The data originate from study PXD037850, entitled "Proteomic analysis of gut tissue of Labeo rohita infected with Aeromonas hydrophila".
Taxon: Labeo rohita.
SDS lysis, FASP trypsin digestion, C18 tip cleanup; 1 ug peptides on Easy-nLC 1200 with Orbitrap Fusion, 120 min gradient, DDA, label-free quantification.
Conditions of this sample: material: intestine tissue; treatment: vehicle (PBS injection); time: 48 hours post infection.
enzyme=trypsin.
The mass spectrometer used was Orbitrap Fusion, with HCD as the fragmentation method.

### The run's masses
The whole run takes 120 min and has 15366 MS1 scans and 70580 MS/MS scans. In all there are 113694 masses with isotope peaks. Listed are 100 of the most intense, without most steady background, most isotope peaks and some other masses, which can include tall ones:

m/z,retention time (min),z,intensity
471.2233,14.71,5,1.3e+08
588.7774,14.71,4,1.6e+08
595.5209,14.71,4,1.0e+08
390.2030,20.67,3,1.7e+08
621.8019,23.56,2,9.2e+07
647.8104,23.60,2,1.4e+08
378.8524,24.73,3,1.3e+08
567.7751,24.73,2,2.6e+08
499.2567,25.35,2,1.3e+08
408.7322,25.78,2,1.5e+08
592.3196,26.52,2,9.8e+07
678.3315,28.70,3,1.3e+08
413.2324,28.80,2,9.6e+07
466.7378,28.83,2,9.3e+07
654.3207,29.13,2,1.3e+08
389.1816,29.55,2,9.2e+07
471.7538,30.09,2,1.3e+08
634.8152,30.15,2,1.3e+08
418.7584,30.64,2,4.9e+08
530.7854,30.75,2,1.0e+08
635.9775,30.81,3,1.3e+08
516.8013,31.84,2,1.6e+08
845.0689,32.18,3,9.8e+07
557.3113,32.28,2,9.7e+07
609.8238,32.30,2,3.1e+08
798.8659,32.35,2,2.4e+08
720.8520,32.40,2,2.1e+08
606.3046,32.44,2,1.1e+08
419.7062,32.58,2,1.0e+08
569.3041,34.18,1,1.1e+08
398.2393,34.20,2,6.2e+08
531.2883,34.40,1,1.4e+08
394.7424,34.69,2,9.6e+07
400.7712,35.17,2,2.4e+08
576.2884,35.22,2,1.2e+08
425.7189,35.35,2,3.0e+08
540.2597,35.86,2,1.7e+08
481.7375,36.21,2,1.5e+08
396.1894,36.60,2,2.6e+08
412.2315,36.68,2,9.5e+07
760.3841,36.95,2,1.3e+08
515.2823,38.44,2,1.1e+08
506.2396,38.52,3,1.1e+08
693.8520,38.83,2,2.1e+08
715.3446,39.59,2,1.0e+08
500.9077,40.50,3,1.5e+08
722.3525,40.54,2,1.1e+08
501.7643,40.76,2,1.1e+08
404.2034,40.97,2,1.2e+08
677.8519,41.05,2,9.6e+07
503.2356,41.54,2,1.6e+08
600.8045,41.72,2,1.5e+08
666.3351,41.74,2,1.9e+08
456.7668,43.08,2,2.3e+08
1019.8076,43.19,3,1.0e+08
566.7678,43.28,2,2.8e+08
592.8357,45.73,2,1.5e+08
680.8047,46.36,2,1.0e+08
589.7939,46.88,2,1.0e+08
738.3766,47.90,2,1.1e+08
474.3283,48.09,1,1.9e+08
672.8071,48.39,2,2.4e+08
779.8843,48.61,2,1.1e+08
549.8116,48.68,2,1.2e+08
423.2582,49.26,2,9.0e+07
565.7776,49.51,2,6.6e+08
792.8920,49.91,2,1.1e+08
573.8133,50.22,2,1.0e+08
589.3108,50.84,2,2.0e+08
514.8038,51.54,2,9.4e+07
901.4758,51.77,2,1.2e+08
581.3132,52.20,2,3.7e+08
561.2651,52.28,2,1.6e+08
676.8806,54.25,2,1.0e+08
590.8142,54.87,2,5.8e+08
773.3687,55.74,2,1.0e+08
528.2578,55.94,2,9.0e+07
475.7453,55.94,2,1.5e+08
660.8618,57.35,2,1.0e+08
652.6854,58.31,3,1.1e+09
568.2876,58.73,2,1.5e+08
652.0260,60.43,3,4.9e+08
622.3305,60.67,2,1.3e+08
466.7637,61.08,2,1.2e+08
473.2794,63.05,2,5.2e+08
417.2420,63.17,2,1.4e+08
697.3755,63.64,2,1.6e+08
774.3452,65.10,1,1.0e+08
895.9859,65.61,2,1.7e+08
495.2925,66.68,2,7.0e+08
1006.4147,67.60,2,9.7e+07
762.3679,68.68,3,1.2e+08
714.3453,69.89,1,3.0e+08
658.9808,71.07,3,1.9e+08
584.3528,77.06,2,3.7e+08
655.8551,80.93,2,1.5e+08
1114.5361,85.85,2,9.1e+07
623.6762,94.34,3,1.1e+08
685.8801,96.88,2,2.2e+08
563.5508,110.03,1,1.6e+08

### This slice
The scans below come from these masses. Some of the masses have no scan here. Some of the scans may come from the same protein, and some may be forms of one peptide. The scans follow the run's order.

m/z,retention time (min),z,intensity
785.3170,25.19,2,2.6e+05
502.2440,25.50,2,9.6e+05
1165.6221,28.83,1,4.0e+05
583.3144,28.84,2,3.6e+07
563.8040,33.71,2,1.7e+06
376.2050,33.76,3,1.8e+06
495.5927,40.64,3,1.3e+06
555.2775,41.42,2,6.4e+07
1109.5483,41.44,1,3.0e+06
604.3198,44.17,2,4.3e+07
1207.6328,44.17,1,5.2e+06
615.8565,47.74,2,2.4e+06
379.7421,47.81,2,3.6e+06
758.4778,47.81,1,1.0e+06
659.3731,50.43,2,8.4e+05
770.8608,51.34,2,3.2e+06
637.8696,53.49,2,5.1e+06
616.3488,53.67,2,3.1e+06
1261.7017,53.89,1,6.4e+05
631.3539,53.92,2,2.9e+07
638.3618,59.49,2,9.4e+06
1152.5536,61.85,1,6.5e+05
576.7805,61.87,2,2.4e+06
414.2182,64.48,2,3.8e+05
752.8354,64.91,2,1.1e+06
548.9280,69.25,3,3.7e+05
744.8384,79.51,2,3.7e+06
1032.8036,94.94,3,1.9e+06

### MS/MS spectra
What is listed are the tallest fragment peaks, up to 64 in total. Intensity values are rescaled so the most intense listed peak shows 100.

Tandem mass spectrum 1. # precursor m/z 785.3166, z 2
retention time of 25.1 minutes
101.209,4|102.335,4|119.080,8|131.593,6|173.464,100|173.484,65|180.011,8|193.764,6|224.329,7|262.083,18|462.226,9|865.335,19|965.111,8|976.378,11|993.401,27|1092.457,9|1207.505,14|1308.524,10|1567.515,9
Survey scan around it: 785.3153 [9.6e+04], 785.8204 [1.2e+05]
Matched peaks: 462.226 = y4, 865.335 = y7 +C(cam)NE, 993.401 = y8 +Q, 1092.457 = y9 +V, 1207.505 = y10 +D, 1308.524 = y11 +T, 262.083 = b2 +TC(cam), 976.378 = y8-NH3
Top hit: TC(cam)TDVQC(cam)NEGTER, firm
Source protein: Junctional adhesion molecule C (H4Q32_000740, A0ABQ8LLF7)

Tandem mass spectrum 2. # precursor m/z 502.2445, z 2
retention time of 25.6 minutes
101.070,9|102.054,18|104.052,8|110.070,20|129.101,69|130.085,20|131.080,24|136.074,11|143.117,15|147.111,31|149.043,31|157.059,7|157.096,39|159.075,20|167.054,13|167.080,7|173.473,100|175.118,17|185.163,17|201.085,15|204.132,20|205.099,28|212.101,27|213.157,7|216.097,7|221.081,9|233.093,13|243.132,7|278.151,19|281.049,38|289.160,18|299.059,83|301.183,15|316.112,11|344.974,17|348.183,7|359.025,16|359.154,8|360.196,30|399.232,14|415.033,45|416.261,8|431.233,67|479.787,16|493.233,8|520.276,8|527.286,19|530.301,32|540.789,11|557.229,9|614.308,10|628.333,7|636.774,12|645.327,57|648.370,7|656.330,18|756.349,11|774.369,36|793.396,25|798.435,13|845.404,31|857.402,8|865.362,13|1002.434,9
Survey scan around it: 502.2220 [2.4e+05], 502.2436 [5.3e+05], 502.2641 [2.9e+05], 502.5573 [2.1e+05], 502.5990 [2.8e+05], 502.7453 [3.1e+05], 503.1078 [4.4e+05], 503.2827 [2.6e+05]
Matched peaks: 175.118 = y1 +R, 289.160 = y3 +GG, 360.196 = y4 +A, 431.233 = y5 +A, 530.301 = y6 +V, 645.327 = y7 +D, 774.369 = y8 +E, 845.404 = y9 +A, 159.075 = b2 +AS, 359.154 = b4 +AE, 212.101 = b3-H2O, 131.080 = a2, 493.233 = precursor-H2O^2, 316.112 = int. AED, 102.054 = immonium E
Top hit: ASAEDVAAGGR, firm
Source protein: Latexin-like isoform X2 (ROHU_028675, A0A498M4K7)

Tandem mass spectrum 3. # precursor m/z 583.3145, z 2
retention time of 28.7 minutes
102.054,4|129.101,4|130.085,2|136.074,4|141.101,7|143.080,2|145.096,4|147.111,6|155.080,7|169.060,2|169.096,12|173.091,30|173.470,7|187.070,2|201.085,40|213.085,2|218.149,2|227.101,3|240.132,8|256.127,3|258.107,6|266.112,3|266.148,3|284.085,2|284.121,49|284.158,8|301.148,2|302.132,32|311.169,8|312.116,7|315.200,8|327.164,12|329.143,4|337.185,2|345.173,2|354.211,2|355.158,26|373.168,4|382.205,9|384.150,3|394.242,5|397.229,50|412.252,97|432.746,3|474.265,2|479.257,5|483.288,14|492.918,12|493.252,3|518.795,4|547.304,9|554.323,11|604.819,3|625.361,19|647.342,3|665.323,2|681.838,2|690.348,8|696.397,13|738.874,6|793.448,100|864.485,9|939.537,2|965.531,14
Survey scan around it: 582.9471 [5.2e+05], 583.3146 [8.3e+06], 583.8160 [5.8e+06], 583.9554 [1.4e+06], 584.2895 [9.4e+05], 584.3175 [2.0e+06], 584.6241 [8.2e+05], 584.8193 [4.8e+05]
Matched peaks: 147.111 = y1 +K, 218.149 = y2 +A, 315.200 = y3 +P, 412.252 = y4 +P, 483.288 = y5 +A, 554.323 = y6 +A, 625.361 = y7 +A, 696.397 = y8 +A, 793.448 = y9 +P, 397.229 = y9^2, 864.485 = y10 +A, 432.746 = y10^2, 965.531 = y11 +T, 201.085 = b2 +AE, 302.132 = b3 +T, 373.168 = b4 +A, 129.101 = y1-H2O, 130.085 = y1-NH3, 394.242 = y4-H2O, 474.265 = y11-H2O^2, 284.121 = b3-H2O, 355.158 = b4-H2O, 665.323 = b8-H2O, 173.091 = a2, 345.173 = a4, 141.101 = int. AP-CO, 143.080 = int. AA, 169.096 = int. AP, 240.132 = int. APA, 266.148 = int. APP, 311.169 = int. APAA, 337.185 = int. AAPP, 382.205 = int. PAAAA, 479.257 = int. PAAAAP, 102.054 = immonium E
Top hit: AETAPAAAAPPAK, firm
Source protein: Histone H2B (H4Q32_018121, A0ABQ8LBJ6)

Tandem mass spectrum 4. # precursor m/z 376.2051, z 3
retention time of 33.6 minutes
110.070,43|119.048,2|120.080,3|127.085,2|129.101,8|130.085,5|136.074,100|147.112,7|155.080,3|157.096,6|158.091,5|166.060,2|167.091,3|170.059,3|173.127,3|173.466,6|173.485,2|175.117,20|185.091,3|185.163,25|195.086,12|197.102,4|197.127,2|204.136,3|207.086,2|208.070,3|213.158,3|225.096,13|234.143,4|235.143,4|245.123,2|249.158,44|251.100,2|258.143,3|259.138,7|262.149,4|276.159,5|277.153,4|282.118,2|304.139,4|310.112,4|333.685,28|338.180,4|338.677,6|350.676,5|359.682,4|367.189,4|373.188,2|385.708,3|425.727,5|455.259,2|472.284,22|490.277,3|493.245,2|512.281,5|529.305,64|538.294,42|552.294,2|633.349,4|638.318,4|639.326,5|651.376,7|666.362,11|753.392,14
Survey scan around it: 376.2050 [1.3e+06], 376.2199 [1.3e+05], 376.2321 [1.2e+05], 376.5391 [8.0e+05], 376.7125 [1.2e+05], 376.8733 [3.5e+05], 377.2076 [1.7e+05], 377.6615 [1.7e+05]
Matched peaks: 175.117 = y1 +R, 262.149 = y2 +S, 472.284 = y4 +PL, 529.305 = y5 +G, 666.362 = y6 +H, 333.685 = y6^2, 753.392 = y7 +S, 425.727 = y8^2 +P, 277.153 = b2 +YI, 158.091 = y1-NH3, 245.123 = y2-NH3, 455.259 = y4-NH3, 512.281 = y5-NH3, 259.138 = b2-H2O, 249.158 = a2, 127.085 = int. GP-CO, 155.080 = int. GP, 157.096 = int. PS-CO, 167.091 = int. HG-CO, 185.091 = int. PS, 195.086 = int. HG, 197.102 = int. SH-CO, 207.086 = int. SH-H2O, 225.096 = int. SH, 282.118 = int. SHG, 110.070 = immonium H, 136.074 = immonium Y
Top hit: YIPSHGPLSR, firm
Source protein: 60S ribosomal l10 (ROHU_022968, A0A498L8B5)

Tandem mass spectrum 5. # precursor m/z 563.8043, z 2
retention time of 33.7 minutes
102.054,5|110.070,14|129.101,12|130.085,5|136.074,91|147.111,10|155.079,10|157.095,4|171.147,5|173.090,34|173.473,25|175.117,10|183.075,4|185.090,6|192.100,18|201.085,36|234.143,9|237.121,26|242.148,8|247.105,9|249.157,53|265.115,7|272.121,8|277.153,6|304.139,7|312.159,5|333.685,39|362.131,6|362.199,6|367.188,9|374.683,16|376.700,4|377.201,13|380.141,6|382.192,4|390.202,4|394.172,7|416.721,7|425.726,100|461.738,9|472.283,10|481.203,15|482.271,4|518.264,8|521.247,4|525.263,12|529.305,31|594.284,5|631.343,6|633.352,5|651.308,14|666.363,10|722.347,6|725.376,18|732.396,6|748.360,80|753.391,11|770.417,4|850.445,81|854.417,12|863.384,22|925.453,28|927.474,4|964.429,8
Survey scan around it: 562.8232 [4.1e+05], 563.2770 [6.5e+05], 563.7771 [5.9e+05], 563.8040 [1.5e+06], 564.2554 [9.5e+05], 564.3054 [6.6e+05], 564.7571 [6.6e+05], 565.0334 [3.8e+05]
The same neutral mass as scan 4, at another charge and at about the same time. Recurring here: that scan's b2, y1, y4, y5, y6, y6^2, y7 and y8^2.
Matched peaks: 175.117 = y1 +R, 472.283 = y4 +PLS, 529.305 = y5 +G, 666.363 = y6 +H, 333.685 = y6^2, 753.391 = y7 +S, 377.201 = y7^2, 850.445 = y8 +P, 425.726 = y8^2, 482.271 = y9^2 +I, 277.153 = b2 +YI, 416.721 = y8-H2O^2, 249.157 = a2, 155.079 = int. GP, 157.095 = int. PS-CO, 185.090 = int. PS, 110.070 = immonium H, 136.074 = immonium Y
Top hit: YIPSHGPLSR, firm
Source protein: 60S ribosomal l10 (ROHU_022968, A0A498L8B5)
Likely interfering peptide: YTDPGLSSC(cam)K (2+, m/z 564.26): 147.111 = y1, 265.115 = b2, 380.141 = b3, 394.172 = y3, 481.203 = y4, 594.284 = y5, 651.308 = y6, 748.360 = y7, 863.384 = y8, 964.429 = y9

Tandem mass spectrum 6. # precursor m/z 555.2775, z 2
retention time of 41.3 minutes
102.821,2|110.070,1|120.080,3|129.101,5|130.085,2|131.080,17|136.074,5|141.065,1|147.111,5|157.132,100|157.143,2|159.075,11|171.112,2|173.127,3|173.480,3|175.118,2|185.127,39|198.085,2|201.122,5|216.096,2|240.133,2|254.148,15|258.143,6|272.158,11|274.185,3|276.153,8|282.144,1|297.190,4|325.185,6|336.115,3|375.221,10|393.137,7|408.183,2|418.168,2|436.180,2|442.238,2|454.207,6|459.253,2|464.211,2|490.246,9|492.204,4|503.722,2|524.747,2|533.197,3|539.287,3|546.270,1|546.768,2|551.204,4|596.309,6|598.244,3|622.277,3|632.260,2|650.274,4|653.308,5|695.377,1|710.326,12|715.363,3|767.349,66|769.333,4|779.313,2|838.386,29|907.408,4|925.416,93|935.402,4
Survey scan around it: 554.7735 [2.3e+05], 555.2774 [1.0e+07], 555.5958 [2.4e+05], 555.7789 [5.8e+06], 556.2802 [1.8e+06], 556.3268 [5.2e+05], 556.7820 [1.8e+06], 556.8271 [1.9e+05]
Matched peaks: 147.111 = y1 +K, 276.153 = y2 +E, 375.221 = y3 +V, 490.246 = y4 +D, 653.308 = y5 +Y, 710.326 = y6 +G, 767.349 = y7 +G, 838.386 = y8 +A, 925.416 = y9 +S, 185.127 = b2 +AL, 272.158 = b3 +S, 129.101 = y1-H2O, 130.085 = y1-NH3, 258.143 = y2-H2O, 907.408 = y9-H2O, 454.207 = y9-H2O^2, 254.148 = b3-H2O, 325.185 = b4-H2O, 157.132 = a2, 546.270 = precursor-H2O^2, 131.080 = int. SA-CO, 141.065 = int. SA-H2O, 159.075 = int. SA, 173.127 = int. LS-CO, 198.085 = int. SAG-H2O, 201.122 = int. LS, 216.096 = int. SAG, 336.115 = int. GYD, 393.137 = int. GGYD, 136.074 = immonium Y
Top hit: ALSAGGYDVEK, firm
Source protein: Histone H2B (H4Q32_018121, A0ABQ8LBJ6)

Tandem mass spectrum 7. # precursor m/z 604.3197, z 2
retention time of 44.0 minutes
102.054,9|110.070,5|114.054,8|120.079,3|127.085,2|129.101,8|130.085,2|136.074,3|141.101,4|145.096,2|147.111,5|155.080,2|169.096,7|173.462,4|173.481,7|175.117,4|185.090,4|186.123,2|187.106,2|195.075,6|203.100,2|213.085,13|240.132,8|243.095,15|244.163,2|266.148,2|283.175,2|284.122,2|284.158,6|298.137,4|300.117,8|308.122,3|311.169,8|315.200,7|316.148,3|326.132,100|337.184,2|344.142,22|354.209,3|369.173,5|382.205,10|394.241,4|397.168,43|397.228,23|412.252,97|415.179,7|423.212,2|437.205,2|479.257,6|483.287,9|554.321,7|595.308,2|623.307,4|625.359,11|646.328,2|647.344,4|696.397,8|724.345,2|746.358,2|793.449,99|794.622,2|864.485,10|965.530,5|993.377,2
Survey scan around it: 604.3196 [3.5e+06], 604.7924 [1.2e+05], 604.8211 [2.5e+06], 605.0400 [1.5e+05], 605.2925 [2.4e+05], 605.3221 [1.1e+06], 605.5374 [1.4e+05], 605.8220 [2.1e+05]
Compared with scan 3, the neutral mass is about 42.01 Da heavier. Recurring here: that scan's y5, y6, y7, y8, y9, y9^2, y10 and y11. Shifted by that mass: that scan's b2 to 243.095, b3 to 344.142, b4 to 415.179.
Matched peaks: 147.111 = y1 +K, 315.200 = y3 +PA, 412.252 = y4 +P, 483.287 = y5 +A, 554.321 = y6 +A, 625.359 = y7 +A, 696.397 = y8 +A, 793.449 = y9 +P, 397.228 = y9^2, 864.485 = y10 +A, 965.530 = y11 +T, 114.054 = b1 +(ac)-A, 243.095 = b2 +E, 344.142 = b3 +T, 415.179 = b4 +A, 129.101 = y1-H2O, 130.085 = y1-NH3, 394.241 = y4-H2O, 326.132 = b3-H2O, 397.168 = b4-H2O, 316.148 = a3, 595.308 = precursor-H2O^2, 141.101 = int. AP-CO, 169.096 = int. AP, 240.132 = int. APA, 266.148 = int. APP, 311.169 = int. APAA, 337.184 = int. AAPP, 382.205 = int. PAAAA, 479.257 = int. PAAAAP, 102.054 = immonium E
Top hit: (ac)-AETAPAAAAPPAK, firm
Source protein: Histone H2B (H4Q32_018121, A0ABQ8LBJ6)

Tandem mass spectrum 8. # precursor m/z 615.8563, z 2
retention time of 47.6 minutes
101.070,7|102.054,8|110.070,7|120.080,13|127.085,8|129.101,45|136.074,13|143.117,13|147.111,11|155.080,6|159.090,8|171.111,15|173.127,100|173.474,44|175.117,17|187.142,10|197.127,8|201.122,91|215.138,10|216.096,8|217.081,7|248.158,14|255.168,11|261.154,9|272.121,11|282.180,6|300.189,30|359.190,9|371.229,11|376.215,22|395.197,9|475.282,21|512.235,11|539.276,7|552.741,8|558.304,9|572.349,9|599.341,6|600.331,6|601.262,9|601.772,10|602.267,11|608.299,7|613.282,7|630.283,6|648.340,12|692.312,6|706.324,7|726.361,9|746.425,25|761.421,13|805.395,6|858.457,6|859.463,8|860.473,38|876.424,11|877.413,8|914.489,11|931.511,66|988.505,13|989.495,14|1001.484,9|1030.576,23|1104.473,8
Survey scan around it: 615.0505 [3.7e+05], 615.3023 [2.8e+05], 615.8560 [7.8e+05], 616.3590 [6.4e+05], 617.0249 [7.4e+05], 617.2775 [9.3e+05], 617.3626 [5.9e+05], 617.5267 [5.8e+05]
Matched peaks: 147.111 = y1 +K, 248.158 = y2 +T, 376.215 = y3 +Q, 475.282 = y4 +V, 746.425 = y7 +GTL, 860.473 = y8 +N, 931.511 = y9 +A, 1030.576 = y10 +V, 201.122 = b2 +SL, 300.189 = b3 +V, 371.229 = b4 +A, 129.101 = y1-H2O, 359.190 = y3-NH3, 914.489 = y9-NH3, 282.180 = b3-H2O, 173.127 = a2, 143.117 = int. VA-CO, 171.111 = int. VA, 187.142 = int. TL-CO, 197.127 = int. TL-H2O, 215.138 = int. TL, 101.070 = immonium Q
Top hit: SLVANGTLVQTK, firm
Source protein: a variant or close relative of Histone H2B (H4Q32_018121, A0ABQ8LBJ6)

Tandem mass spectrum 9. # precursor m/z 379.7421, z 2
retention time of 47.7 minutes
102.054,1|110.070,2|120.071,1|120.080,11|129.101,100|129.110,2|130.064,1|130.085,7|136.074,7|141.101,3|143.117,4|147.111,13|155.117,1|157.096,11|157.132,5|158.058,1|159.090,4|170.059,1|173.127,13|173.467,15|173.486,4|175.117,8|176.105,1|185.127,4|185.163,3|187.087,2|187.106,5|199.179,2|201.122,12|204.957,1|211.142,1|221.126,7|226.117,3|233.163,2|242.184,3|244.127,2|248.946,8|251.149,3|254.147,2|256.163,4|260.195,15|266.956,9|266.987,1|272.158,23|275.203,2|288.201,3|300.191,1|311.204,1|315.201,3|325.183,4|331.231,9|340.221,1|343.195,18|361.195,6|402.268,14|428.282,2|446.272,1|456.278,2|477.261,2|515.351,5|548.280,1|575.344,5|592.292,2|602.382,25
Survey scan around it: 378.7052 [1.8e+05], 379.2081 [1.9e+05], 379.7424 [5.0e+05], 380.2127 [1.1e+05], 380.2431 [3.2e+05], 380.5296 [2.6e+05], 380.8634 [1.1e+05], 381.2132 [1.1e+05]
Matched peaks: 147.111 = y1 +K, 260.195 = y2 +L, 331.231 = y3 +A, 402.268 = y4 +A, 515.351 = y5 +L, 602.382 = y6 +S, 157.096 = b2 +GV, 244.127 = b3 +S, 130.085 = y1-NH3, 242.184 = y2-H2O, 226.117 = b3-H2O, 129.101 = a2, 157.132 = int. LA-CO, 173.127 = int. SL-CO, 185.127 = int. LA, 187.106 = int. VS, 201.122 = int. SL, 254.147 = int. SLA-H2O, 256.163 = int. LAA, 272.158 = int. SLA, 300.191 = int. VSL, 343.195 = int. SLAA
Top hit: GVSLAALK, firm
Source protein: Histone H2B (H4Q32_018121, A0ABQ8LBJ6)

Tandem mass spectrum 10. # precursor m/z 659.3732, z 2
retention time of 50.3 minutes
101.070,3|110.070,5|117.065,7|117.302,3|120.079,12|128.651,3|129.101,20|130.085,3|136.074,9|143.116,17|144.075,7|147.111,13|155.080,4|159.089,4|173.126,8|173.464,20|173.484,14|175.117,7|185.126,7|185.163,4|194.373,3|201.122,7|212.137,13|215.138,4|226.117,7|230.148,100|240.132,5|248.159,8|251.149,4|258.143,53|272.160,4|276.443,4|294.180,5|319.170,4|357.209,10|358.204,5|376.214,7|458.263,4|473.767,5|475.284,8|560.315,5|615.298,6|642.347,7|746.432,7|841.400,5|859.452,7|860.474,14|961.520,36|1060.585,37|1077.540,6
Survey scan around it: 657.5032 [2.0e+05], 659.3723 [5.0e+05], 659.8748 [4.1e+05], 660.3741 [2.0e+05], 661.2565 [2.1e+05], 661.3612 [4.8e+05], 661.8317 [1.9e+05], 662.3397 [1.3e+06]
Matched peaks: 147.111 = y1 +K, 248.159 = y2 +T, 376.214 = y3 +Q, 475.284 = y4 +V, 746.432 = y7 +GTL, 860.474 = y8 +N, 961.520 = y9 +T, 1060.585 = y10 +V, 258.143 = b2 +(cam)-SL, 357.209 = b3 +V, 458.263 = b4 +T, 129.101 = y1-H2O, 130.085 = y1-NH3, 358.204 = y3-H2O, 240.132 = b2-H2O, 117.065 = a1, 230.148 = a2, 173.126 = int. VT-CO, 201.122 = int. VT, 215.138 = int. TL, 272.160 = int. GTL, 101.070 = immonium Q
Top hit: (cam)-SLVTNGTLVQTK, fair
Source protein: Histone H2B (H4Q32_018121, A0ABQ8LBJ6), if the peptide is right

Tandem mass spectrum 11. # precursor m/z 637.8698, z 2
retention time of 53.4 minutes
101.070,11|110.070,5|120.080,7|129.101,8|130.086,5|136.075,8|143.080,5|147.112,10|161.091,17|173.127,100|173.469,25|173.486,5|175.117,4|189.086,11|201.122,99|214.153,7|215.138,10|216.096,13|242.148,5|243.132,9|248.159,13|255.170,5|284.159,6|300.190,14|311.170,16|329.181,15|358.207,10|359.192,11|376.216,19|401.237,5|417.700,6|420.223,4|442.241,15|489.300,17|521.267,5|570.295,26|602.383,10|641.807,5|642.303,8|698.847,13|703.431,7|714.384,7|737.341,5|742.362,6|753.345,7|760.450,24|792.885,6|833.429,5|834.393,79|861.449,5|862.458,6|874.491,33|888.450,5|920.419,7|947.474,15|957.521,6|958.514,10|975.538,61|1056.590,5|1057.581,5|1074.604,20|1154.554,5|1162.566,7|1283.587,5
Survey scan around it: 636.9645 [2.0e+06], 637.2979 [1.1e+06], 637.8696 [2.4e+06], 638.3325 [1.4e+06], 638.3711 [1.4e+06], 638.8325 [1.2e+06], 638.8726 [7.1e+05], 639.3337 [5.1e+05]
Matched peaks: 147.112 = y1 +K, 248.159 = y2 +T, 376.216 = y3 +Q, 489.300 = y4 +I, 602.383 = y5 +L, 703.431 = y6 +T, 760.450 = y7 +G, 874.491 = y8 +N, 975.538 = y9 +T, 1074.604 = y10 +V, 201.122 = b2 +SL, 300.190 = b3 +V, 401.237 = b4 +T, 129.101 = y1-H2O, 130.086 = y1-NH3, 358.207 = y3-H2O, 359.192 = y3-NH3, 957.521 = y9-H2O, 958.514 = y9-NH3, 1056.590 = y10-H2O, 1057.581 = y10-NH3, 173.127 = a2, 214.153 = int. IQ-CO, 215.138 = int. TL, 216.096 = int. TN, 242.148 = int. IQ, 101.070 = immonium Q
Top hit: SLVTNGTLIQTK, firm
Source protein: a variant or close relative of Histone H2B (H4Q32_018121, A0ABQ8LBJ6)

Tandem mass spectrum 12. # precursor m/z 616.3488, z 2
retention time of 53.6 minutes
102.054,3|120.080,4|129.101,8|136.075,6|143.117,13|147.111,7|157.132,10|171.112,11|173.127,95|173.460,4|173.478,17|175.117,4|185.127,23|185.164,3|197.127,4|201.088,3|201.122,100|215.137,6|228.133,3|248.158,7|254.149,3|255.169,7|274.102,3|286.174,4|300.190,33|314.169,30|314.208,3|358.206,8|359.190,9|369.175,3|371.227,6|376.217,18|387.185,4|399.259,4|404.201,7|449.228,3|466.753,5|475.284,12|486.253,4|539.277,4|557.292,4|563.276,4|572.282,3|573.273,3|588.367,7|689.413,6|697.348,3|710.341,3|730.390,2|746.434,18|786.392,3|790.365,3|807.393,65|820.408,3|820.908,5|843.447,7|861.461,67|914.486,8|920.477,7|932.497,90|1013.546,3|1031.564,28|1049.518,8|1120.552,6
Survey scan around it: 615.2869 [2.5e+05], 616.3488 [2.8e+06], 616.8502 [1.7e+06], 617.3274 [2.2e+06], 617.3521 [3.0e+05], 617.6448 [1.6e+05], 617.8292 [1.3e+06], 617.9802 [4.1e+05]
Relative to scan 8, this peptide measures about 0.98 Da heavier. Shared peaks include that scan's b2, b3, b4, y1, y2, y3, y4 and y7. Moved by the same mass: scan 8's y8 to 861.461, y9 to 932.497, y10 to 1031.564.
Matched peaks: 147.111 = y1 +K, 248.158 = y2 +T, 376.217 = y3 +Q, 475.284 = y4 +V, 588.367 = y5 +L, 689.413 = y6 +T, 746.434 = y7 +G, 861.461 = y8 +N(deam), 932.497 = y9 +A, 466.753 = y9^2, 1031.564 = y10 +V, 201.122 = b2 +SL, 300.190 = b3 +V, 371.227 = b4 +A, 486.253 = b5 +N(deam), 129.101 = y1-H2O, 358.206 = y3-H2O, 359.190 = y3-NH3, 843.447 = y8-H2O, 914.486 = y9-H2O, 1013.546 = y10-H2O, 173.127 = a2, 143.117 = int. VA-CO, 171.112 = int. VA, 197.127 = int. TL-H2O, 215.137 = int. TL, 228.133 = int. VQ, 274.102 = int. N(deam)GT, 387.185 = int. N(deam)GTL
Top hit: SLVAN(deam)GTLVQTK, firm
Source protein: a variant or close relative of Histone H2B (H4Q32_018121, A0ABQ8LBJ6)

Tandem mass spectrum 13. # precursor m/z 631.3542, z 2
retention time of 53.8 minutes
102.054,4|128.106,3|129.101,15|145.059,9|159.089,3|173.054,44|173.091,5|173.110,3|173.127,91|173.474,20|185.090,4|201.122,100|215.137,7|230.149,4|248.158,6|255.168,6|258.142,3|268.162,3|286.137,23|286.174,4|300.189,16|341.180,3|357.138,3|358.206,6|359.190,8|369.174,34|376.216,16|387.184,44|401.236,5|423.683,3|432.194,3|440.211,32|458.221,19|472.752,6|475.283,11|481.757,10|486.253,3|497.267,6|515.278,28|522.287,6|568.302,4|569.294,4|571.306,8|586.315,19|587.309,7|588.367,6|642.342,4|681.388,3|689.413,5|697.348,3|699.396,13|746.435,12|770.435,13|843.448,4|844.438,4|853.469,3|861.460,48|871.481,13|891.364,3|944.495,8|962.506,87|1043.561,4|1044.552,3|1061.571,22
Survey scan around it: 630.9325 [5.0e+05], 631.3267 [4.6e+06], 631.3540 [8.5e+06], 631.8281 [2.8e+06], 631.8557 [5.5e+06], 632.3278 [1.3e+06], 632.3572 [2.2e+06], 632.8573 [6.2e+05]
Matched peaks: 248.158 = y2 +TK, 376.216 = y3 +Q, 475.283 = y4 +V, 588.367 = y5 +L, 689.413 = y6 +T, 746.435 = y7 +G, 861.460 = y8 +N(deam), 962.506 = y9 +T, 481.757 = y9^2, 1061.571 = y10 +V, 201.122 = b2 +SL, 300.189 = b3 +V, 401.236 = b4 +T, 129.101 = y1-H2O, 230.149 = y2-H2O, 358.206 = y3-H2O, 359.190 = y3-NH3, 843.448 = y8-H2O, 844.438 = y8-NH3, 944.495 = y9-H2O, 472.752 = y9-H2O^2, 1043.561 = y10-H2O, 1044.552 = y10-NH3, 522.287 = y10-H2O^2, 173.127 = a2, 145.059 = int. N(deam)G-CO, 173.054 = int. N(deam)G, 215.137 = int. TL, 387.184 = int. N(deam)GTL
Top hit: SLVTN(deam)GTLVQTK, firm
Source protein: Histone H2B (H4Q32_018121, A0ABQ8LBJ6)

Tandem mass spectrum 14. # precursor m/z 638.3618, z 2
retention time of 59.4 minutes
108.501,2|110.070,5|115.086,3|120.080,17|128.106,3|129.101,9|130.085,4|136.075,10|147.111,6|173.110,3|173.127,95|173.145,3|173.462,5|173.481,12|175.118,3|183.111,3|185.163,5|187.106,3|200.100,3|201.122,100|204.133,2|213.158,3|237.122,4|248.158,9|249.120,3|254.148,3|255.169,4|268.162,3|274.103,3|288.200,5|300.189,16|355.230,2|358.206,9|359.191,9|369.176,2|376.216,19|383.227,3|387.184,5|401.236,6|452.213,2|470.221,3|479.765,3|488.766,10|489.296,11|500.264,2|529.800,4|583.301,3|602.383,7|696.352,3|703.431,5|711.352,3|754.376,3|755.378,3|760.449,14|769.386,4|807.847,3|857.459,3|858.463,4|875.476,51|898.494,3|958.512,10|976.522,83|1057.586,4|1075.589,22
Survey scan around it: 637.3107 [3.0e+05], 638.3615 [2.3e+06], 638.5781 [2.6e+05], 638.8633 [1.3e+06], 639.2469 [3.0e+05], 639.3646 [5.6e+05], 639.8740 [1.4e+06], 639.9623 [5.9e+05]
Against scan 11, this peptide measures about 0.98 Da heavier. The peaks in common include scan 11's b4, y1, y2, y3, y4, y5, y6 and y7. Moved by the same mass: scan 11's y8 to 875.476, y9 to 976.522, y10 to 1075.589.
Matched peaks: 147.111 = y1 +K, 248.158 = y2 +T, 376.216 = y3 +Q, 489.296 = y4 +I, 602.383 = y5 +L, 703.431 = y6 +T, 760.449 = y7 +G, 875.476 = y8 +N(deam), 976.522 = y9 +T, 488.766 = y9^2, 1075.589 = y10 +V, 201.122 = b2 +SL, 300.189 = b3 +V, 401.236 = b4 +T, 129.101 = y1-H2O, 130.085 = y1-NH3, 358.206 = y3-H2O, 359.191 = y3-NH3, 857.459 = y8-H2O, 958.512 = y9-H2O, 479.765 = y9-H2O^2, 1057.586 = y10-H2O, 183.111 = b2-H2O, 383.227 = b4-H2O, 173.127 = a2, 185.163 = int. LV-CO, 213.158 = int. LV, 274.103 = int. TN(deam)G, 355.230 = int. LIQ, 387.184 = int. N(deam)GTL
Top hit: SLVTN(deam)GTLIQTK, firm
Source protein: a variant or close relative of Histone H2B (H4Q32_018121, A0ABQ8LBJ6)

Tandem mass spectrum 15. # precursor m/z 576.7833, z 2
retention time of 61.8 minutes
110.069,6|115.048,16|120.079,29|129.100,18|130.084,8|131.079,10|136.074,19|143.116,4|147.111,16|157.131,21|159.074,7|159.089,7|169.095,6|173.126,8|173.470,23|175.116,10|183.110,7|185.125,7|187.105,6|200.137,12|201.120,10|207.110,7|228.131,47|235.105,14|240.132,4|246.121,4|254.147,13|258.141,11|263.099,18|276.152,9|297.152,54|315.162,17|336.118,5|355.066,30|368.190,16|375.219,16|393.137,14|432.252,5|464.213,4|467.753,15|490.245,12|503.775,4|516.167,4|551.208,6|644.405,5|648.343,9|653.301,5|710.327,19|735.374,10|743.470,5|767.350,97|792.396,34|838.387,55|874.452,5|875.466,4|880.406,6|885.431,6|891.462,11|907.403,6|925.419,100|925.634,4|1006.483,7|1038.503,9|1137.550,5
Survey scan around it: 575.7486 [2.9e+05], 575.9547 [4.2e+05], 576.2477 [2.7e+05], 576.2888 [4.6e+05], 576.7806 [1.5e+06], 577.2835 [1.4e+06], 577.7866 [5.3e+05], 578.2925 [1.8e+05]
Relative to scan 6, the neutral mass is about 43.01 Da heavier. Shared peaks include scan 6's y2, y3, y4, y5, y6, y7, y8 and y9. Shifted by that mass: that scan's b2 to 228.131, b3 to 315.162.
Matched peaks: 147.111 = y1 +K, 276.152 = y2 +E, 375.219 = y3 +V, 490.245 = y4 +D, 653.301 = y5 +Y, 710.327 = y6 +G, 767.350 = y7 +G, 838.387 = y8 +A, 925.419 = y9 +S, 1038.503 = y10 +L, 115.048 = b1 +(carb)-A, 228.131 = b2 +L, 315.162 = b3 +S, 129.100 = y1-H2O, 130.084 = y1-NH3, 258.141 = y2-H2O, 907.403 = y9-H2O, 297.152 = b3-H2O, 368.190 = b4-H2O, 200.137 = a2, 131.079 = int. SA-CO, 159.074 = int. SA, 173.126 = int. LS-CO, 183.110 = int. LS-H2O, 201.120 = int. LS, 336.118 = int. GYD, 393.137 = int. GGYD, 136.074 = immonium Y
Top hit: (carb)-ALSAGGYDVEK, good
Source protein: Histone H2B (H4Q32_018121, A0ABQ8LBJ6)

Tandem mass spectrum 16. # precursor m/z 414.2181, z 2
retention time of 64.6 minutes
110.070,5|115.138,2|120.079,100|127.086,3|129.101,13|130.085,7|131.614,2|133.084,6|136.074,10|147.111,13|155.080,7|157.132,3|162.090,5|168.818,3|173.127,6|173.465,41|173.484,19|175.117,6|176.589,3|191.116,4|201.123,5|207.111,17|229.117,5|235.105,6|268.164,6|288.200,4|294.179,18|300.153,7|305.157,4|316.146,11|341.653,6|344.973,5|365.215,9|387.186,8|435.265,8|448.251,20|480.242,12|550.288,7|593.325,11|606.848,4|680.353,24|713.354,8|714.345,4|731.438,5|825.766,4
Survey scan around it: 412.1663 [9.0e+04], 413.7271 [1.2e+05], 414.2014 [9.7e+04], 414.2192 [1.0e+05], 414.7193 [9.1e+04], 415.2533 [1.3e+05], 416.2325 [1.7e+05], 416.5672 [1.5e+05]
Matched peaks: 147.111 = y1 +K, 294.179 = y2 +F, 365.215 = y3 +A, 593.325 = y5 +VE, 680.353 = y6 +S, 235.105 = b2 +FS, 129.101 = y1-H2O, 130.085 = y1-NH3, 207.111 = a2, 201.123 = int. VE-CO, 229.117 = int. VE, 300.153 = int. VEA, 316.146 = int. SVE, 387.186 = int. SVEA, 120.079 = immonium F
Top hit: FSVEAFK, firm
Source protein: GTPase IMAP family member 8-like protein (ROHU_036550, A0A498MXR1)

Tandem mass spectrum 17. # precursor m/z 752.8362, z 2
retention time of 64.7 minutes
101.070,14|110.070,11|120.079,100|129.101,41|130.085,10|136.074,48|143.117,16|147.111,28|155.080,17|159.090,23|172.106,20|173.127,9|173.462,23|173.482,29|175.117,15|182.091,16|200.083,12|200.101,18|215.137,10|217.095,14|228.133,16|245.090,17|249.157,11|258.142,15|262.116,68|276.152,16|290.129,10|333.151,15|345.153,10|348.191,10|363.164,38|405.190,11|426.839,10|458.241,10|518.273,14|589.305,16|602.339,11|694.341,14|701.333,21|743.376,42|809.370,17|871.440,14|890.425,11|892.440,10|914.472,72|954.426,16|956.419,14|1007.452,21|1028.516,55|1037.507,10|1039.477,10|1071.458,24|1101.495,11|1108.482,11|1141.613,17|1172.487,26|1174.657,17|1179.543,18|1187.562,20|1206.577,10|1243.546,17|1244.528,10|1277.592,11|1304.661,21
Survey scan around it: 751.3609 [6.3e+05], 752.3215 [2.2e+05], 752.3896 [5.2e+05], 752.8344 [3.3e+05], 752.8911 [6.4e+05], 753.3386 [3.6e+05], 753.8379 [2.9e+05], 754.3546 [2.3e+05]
Matched peaks: 147.111 = y1 +K, 276.152 = y2 +E, 694.341 = y6, 809.370 = y7 +D, 405.190 = y7^2, 956.419 = y8 +F, 1071.458 = y9 +D, 1172.487 = y10 +T, 1243.546 = y11 +A, 262.116 = b2 +FN, 333.151 = b3 +A, 129.101 = y1-H2O, 130.085 = y1-NH3, 258.142 = y2-H2O, 589.305 = y5-H2O, 1179.543 = y11-CH4SO, 245.090 = b2-NH3, 120.079 = immonium F
Top hit: FNATDFDSM(ox)LAEK, firm
Source protein: 60S ribosomal l10 (ROHU_022968, A0A498L8B5)

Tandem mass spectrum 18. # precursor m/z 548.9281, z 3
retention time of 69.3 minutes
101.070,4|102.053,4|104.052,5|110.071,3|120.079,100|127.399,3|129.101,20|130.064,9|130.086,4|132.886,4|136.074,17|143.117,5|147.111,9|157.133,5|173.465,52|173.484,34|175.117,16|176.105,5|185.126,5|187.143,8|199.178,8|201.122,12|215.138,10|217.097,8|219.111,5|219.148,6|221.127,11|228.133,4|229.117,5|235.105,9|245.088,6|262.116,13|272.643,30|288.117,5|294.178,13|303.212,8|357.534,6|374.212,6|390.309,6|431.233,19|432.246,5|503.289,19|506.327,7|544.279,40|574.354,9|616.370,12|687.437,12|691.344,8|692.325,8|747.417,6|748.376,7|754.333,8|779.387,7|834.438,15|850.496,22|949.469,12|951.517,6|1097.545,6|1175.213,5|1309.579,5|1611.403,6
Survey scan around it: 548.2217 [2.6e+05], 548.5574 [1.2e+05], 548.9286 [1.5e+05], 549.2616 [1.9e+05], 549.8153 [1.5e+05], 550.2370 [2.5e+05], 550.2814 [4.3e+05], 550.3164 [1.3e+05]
Against scan 17, this peptide measures about 140.10 Da heavier. Recurring here: that scan's b2. Moved by the same mass: scan 17's y6 to 834.438 (y7 here), y7 to 949.469 (y8 here).
Matched peaks: 175.117 = y1 +R, 303.212 = y2 +K, 503.289 = y4 +AE, 616.370 = y5 +L, 747.417 = y6 +M, 374.212 = y6^2, 834.438 = y7 +S, 949.469 = y8 +D, 692.325 = y12^2, 262.116 = b2 +FN, 245.088 = b2-NH3, 288.117 = int. ATD, 102.053 = immonium E, 104.052 = immonium M, 120.079 = immonium F
Top hit: FNATDFDSMLAEKR, firm
Source protein: 60S ribosomal l10 (ROHU_022968, A0A498L8B5)

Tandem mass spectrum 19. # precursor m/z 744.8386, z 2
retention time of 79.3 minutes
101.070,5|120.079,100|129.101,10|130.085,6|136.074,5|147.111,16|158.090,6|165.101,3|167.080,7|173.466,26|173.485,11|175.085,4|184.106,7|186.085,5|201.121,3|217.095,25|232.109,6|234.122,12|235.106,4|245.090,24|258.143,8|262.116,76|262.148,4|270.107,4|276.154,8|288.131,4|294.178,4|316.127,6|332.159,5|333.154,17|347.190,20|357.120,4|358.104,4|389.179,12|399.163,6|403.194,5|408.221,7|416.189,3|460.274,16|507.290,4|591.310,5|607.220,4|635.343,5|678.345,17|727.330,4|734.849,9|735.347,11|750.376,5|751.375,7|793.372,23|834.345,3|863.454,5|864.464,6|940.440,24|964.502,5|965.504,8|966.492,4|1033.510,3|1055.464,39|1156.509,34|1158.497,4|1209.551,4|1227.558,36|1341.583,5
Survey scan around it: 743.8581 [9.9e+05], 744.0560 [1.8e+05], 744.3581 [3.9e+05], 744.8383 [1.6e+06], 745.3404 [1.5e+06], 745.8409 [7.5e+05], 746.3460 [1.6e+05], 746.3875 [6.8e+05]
Compared with scan 17, the neutral mass is about 16.00 Da lighter. The peaks in common include scan 17's b2, b3, y1 and y2. Shifted by that mass: that scan's y6 to 678.345, y7 to 793.372, y8 to 940.440, y9 to 1055.464, y10 to 1156.509.
Matched peaks: 147.111 = y1 +K, 276.154 = y2 +E, 347.190 = y3 +A, 460.274 = y4 +L, 591.310 = y5 +M, 678.345 = y6 +S, 793.372 = y7 +D, 940.440 = y8 +F, 1055.464 = y9 +D, 1156.509 = y10 +T, 1227.558 = y11 +A, 1341.583 = y12 +N, 262.116 = b2 +FN, 333.154 = b3 +A, 129.101 = y1-H2O, 130.085 = y1-NH3, 258.143 = y2-H2O, 245.090 = b2-NH3, 316.127 = b3-NH3, 416.189 = b4-H2O, 234.122 = a2, 158.090 = int. NA-CO, 186.085 = int. NA, 332.159 = int. SML, 120.079 = immonium F
Top hit: FNATDFDSMLAEK, firm
Source protein: 60S ribosomal l10 (ROHU_022968, A0A498L8B5)
Likely interfering peptide: QMDFTLDQVNFK (2+, m/z 743.36): 294.178 = y2, 408.221 = y3, 507.290 = y4, 635.343 = y5, 750.376 = y6, 863.454 = y7, 964.502 = y8

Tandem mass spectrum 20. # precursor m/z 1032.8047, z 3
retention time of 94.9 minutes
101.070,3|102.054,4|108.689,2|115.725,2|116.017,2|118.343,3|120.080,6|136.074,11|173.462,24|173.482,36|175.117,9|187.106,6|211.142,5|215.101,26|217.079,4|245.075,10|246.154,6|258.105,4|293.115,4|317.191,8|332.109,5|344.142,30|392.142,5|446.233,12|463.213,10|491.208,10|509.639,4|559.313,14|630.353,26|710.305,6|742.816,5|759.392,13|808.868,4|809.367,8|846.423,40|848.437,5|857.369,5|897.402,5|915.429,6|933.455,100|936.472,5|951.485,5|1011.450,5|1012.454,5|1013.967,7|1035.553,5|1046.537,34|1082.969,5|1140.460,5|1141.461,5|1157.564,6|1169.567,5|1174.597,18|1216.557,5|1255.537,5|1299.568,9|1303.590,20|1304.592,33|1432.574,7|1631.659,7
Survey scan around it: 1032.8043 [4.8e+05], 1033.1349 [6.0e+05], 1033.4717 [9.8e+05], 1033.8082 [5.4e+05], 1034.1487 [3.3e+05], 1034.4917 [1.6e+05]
Matched peaks: 175.117 = y1 +R, 246.154 = y2 +A, 317.191 = y3 +A, 446.233 = y4 +E, 559.313 = y5 +L, 630.353 = y6 +A, 759.392 = y7 +E, 846.423 = y8 +S, 933.455 = y9 +S, 1046.537 = y10 +L, 1174.597 = y11 +Q, 1303.590 = y23^2, 215.101 = b2 +VD, 344.142 = b3 +E, 491.208 = b4 +F, 1299.568 = b11, 1157.564 = y11-NH3, 187.106 = a2, 463.213 = a4, 211.142 = int. PL, 217.079 = int. SE, 245.075 = int. DE, 258.105 = int. EQ, 392.142 = int. DEF, 710.305 = int. PLC(cam)AHM, 101.070 = immonium Q, 102.054 = immonium E, 120.080 = immonium F, 136.074 = immonium Y
Top hit: VDEFPLC(cam)AHMVSDEYEQLSSEALEAAR, firm
Source protein: 60S ribosomal l10 (ROHU_022968, A0A498L8B5)

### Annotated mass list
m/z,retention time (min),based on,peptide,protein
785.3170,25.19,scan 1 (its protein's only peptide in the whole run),TC(cam)TDVQC(cam)NEGTER,Junctional adhesion molecule C (A0ABQ8LLF7) (rests on one peptide)
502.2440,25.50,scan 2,ASAEDVAAGGR,Latexin-like isoform X2 (A0A498M4K7)
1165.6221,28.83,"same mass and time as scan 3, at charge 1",AETAPAAAAPPAK,Histone H2B (A0ABQ8LBJ6)
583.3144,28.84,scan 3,AETAPAAAAPPAK,Histone H2B (A0ABQ8LBJ6)
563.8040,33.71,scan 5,YIPSHGPLSR,60S ribosomal l10 (A0A498L8B5)
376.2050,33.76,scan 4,YIPSHGPLSR,60S ribosomal l10 (A0A498L8B5)
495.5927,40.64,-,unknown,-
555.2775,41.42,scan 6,ALSAGGYDVEK,Histone H2B (A0ABQ8LBJ6)
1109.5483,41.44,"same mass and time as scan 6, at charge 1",ALSAGGYDVEK,Histone H2B (A0ABQ8LBJ6)
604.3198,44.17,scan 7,(ac)-AETAPAAAAPPAK,Histone H2B (A0ABQ8LBJ6)
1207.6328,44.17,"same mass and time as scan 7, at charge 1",(ac)-AETAPAAAAPPAK,Histone H2B (A0ABQ8LBJ6)
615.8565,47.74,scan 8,SLVANGTLVQTK,a variant or close relative of Histone H2B (A0ABQ8LBJ6)
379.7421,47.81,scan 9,GVSLAALK,Histone H2B (A0ABQ8LBJ6)
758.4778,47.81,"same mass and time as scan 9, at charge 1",GVSLAALK,Histone H2B (A0ABQ8LBJ6)
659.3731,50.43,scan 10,(cam)-SLVTNGTLVQTK (uncertain),"Histone H2B (A0ABQ8LBJ6), if the peptide is right"
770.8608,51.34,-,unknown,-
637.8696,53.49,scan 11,SLVTNGTLIQTK,a variant or close relative of Histone H2B (A0ABQ8LBJ6)
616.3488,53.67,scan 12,SLVAN(deam)GTLVQTK,a variant or close relative of Histone H2B (A0ABQ8LBJ6)
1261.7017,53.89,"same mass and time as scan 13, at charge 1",SLVTN(deam)GTLVQTK,Histone H2B (A0ABQ8LBJ6)
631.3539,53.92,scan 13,SLVTN(deam)GTLVQTK,Histone H2B (A0ABQ8LBJ6)
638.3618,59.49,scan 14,SLVTN(deam)GTLIQTK,a variant or close relative of Histone H2B (A0ABQ8LBJ6)
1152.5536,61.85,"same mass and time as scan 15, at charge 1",(carb)-ALSAGGYDVEK,Histone H2B (A0ABQ8LBJ6)
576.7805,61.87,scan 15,(carb)-ALSAGGYDVEK,Histone H2B (A0ABQ8LBJ6)
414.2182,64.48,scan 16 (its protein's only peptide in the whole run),FSVEAFK,GTPase IMAP family member 8-like protein (A0A498MXR1) (rests on one peptide)
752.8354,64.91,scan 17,FNATDFDSM(ox)LAEK,60S ribosomal l10 (A0A498L8B5)
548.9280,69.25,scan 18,FNATDFDSMLAEKR,60S ribosomal l10 (A0A498L8B5)
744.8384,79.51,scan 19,FNATDFDSMLAEK,60S ribosomal l10 (A0A498L8B5)
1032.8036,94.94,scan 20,VDEFPLC(cam)AHMVSDEYEQLSSEALEAAR,60S ribosomal l10 (A0A498L8B5)

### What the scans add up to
- Scans 3, 6, 7, 8, 9, 11, 12, 13, 14 and 15: 6 peptides of Histone H2B (H4Q32_018121, A0ABQ8LBJ6) or of its close relatives. Scan 10 may belong here too.
- Scans 4, 5, 17, 18, 19 and 20: 4 peptides of 60S ribosomal l10 (ROHU_022968, A0A498L8B5). These scans cover residues 64-90, 192-205 and 215-224 of its 231 residues.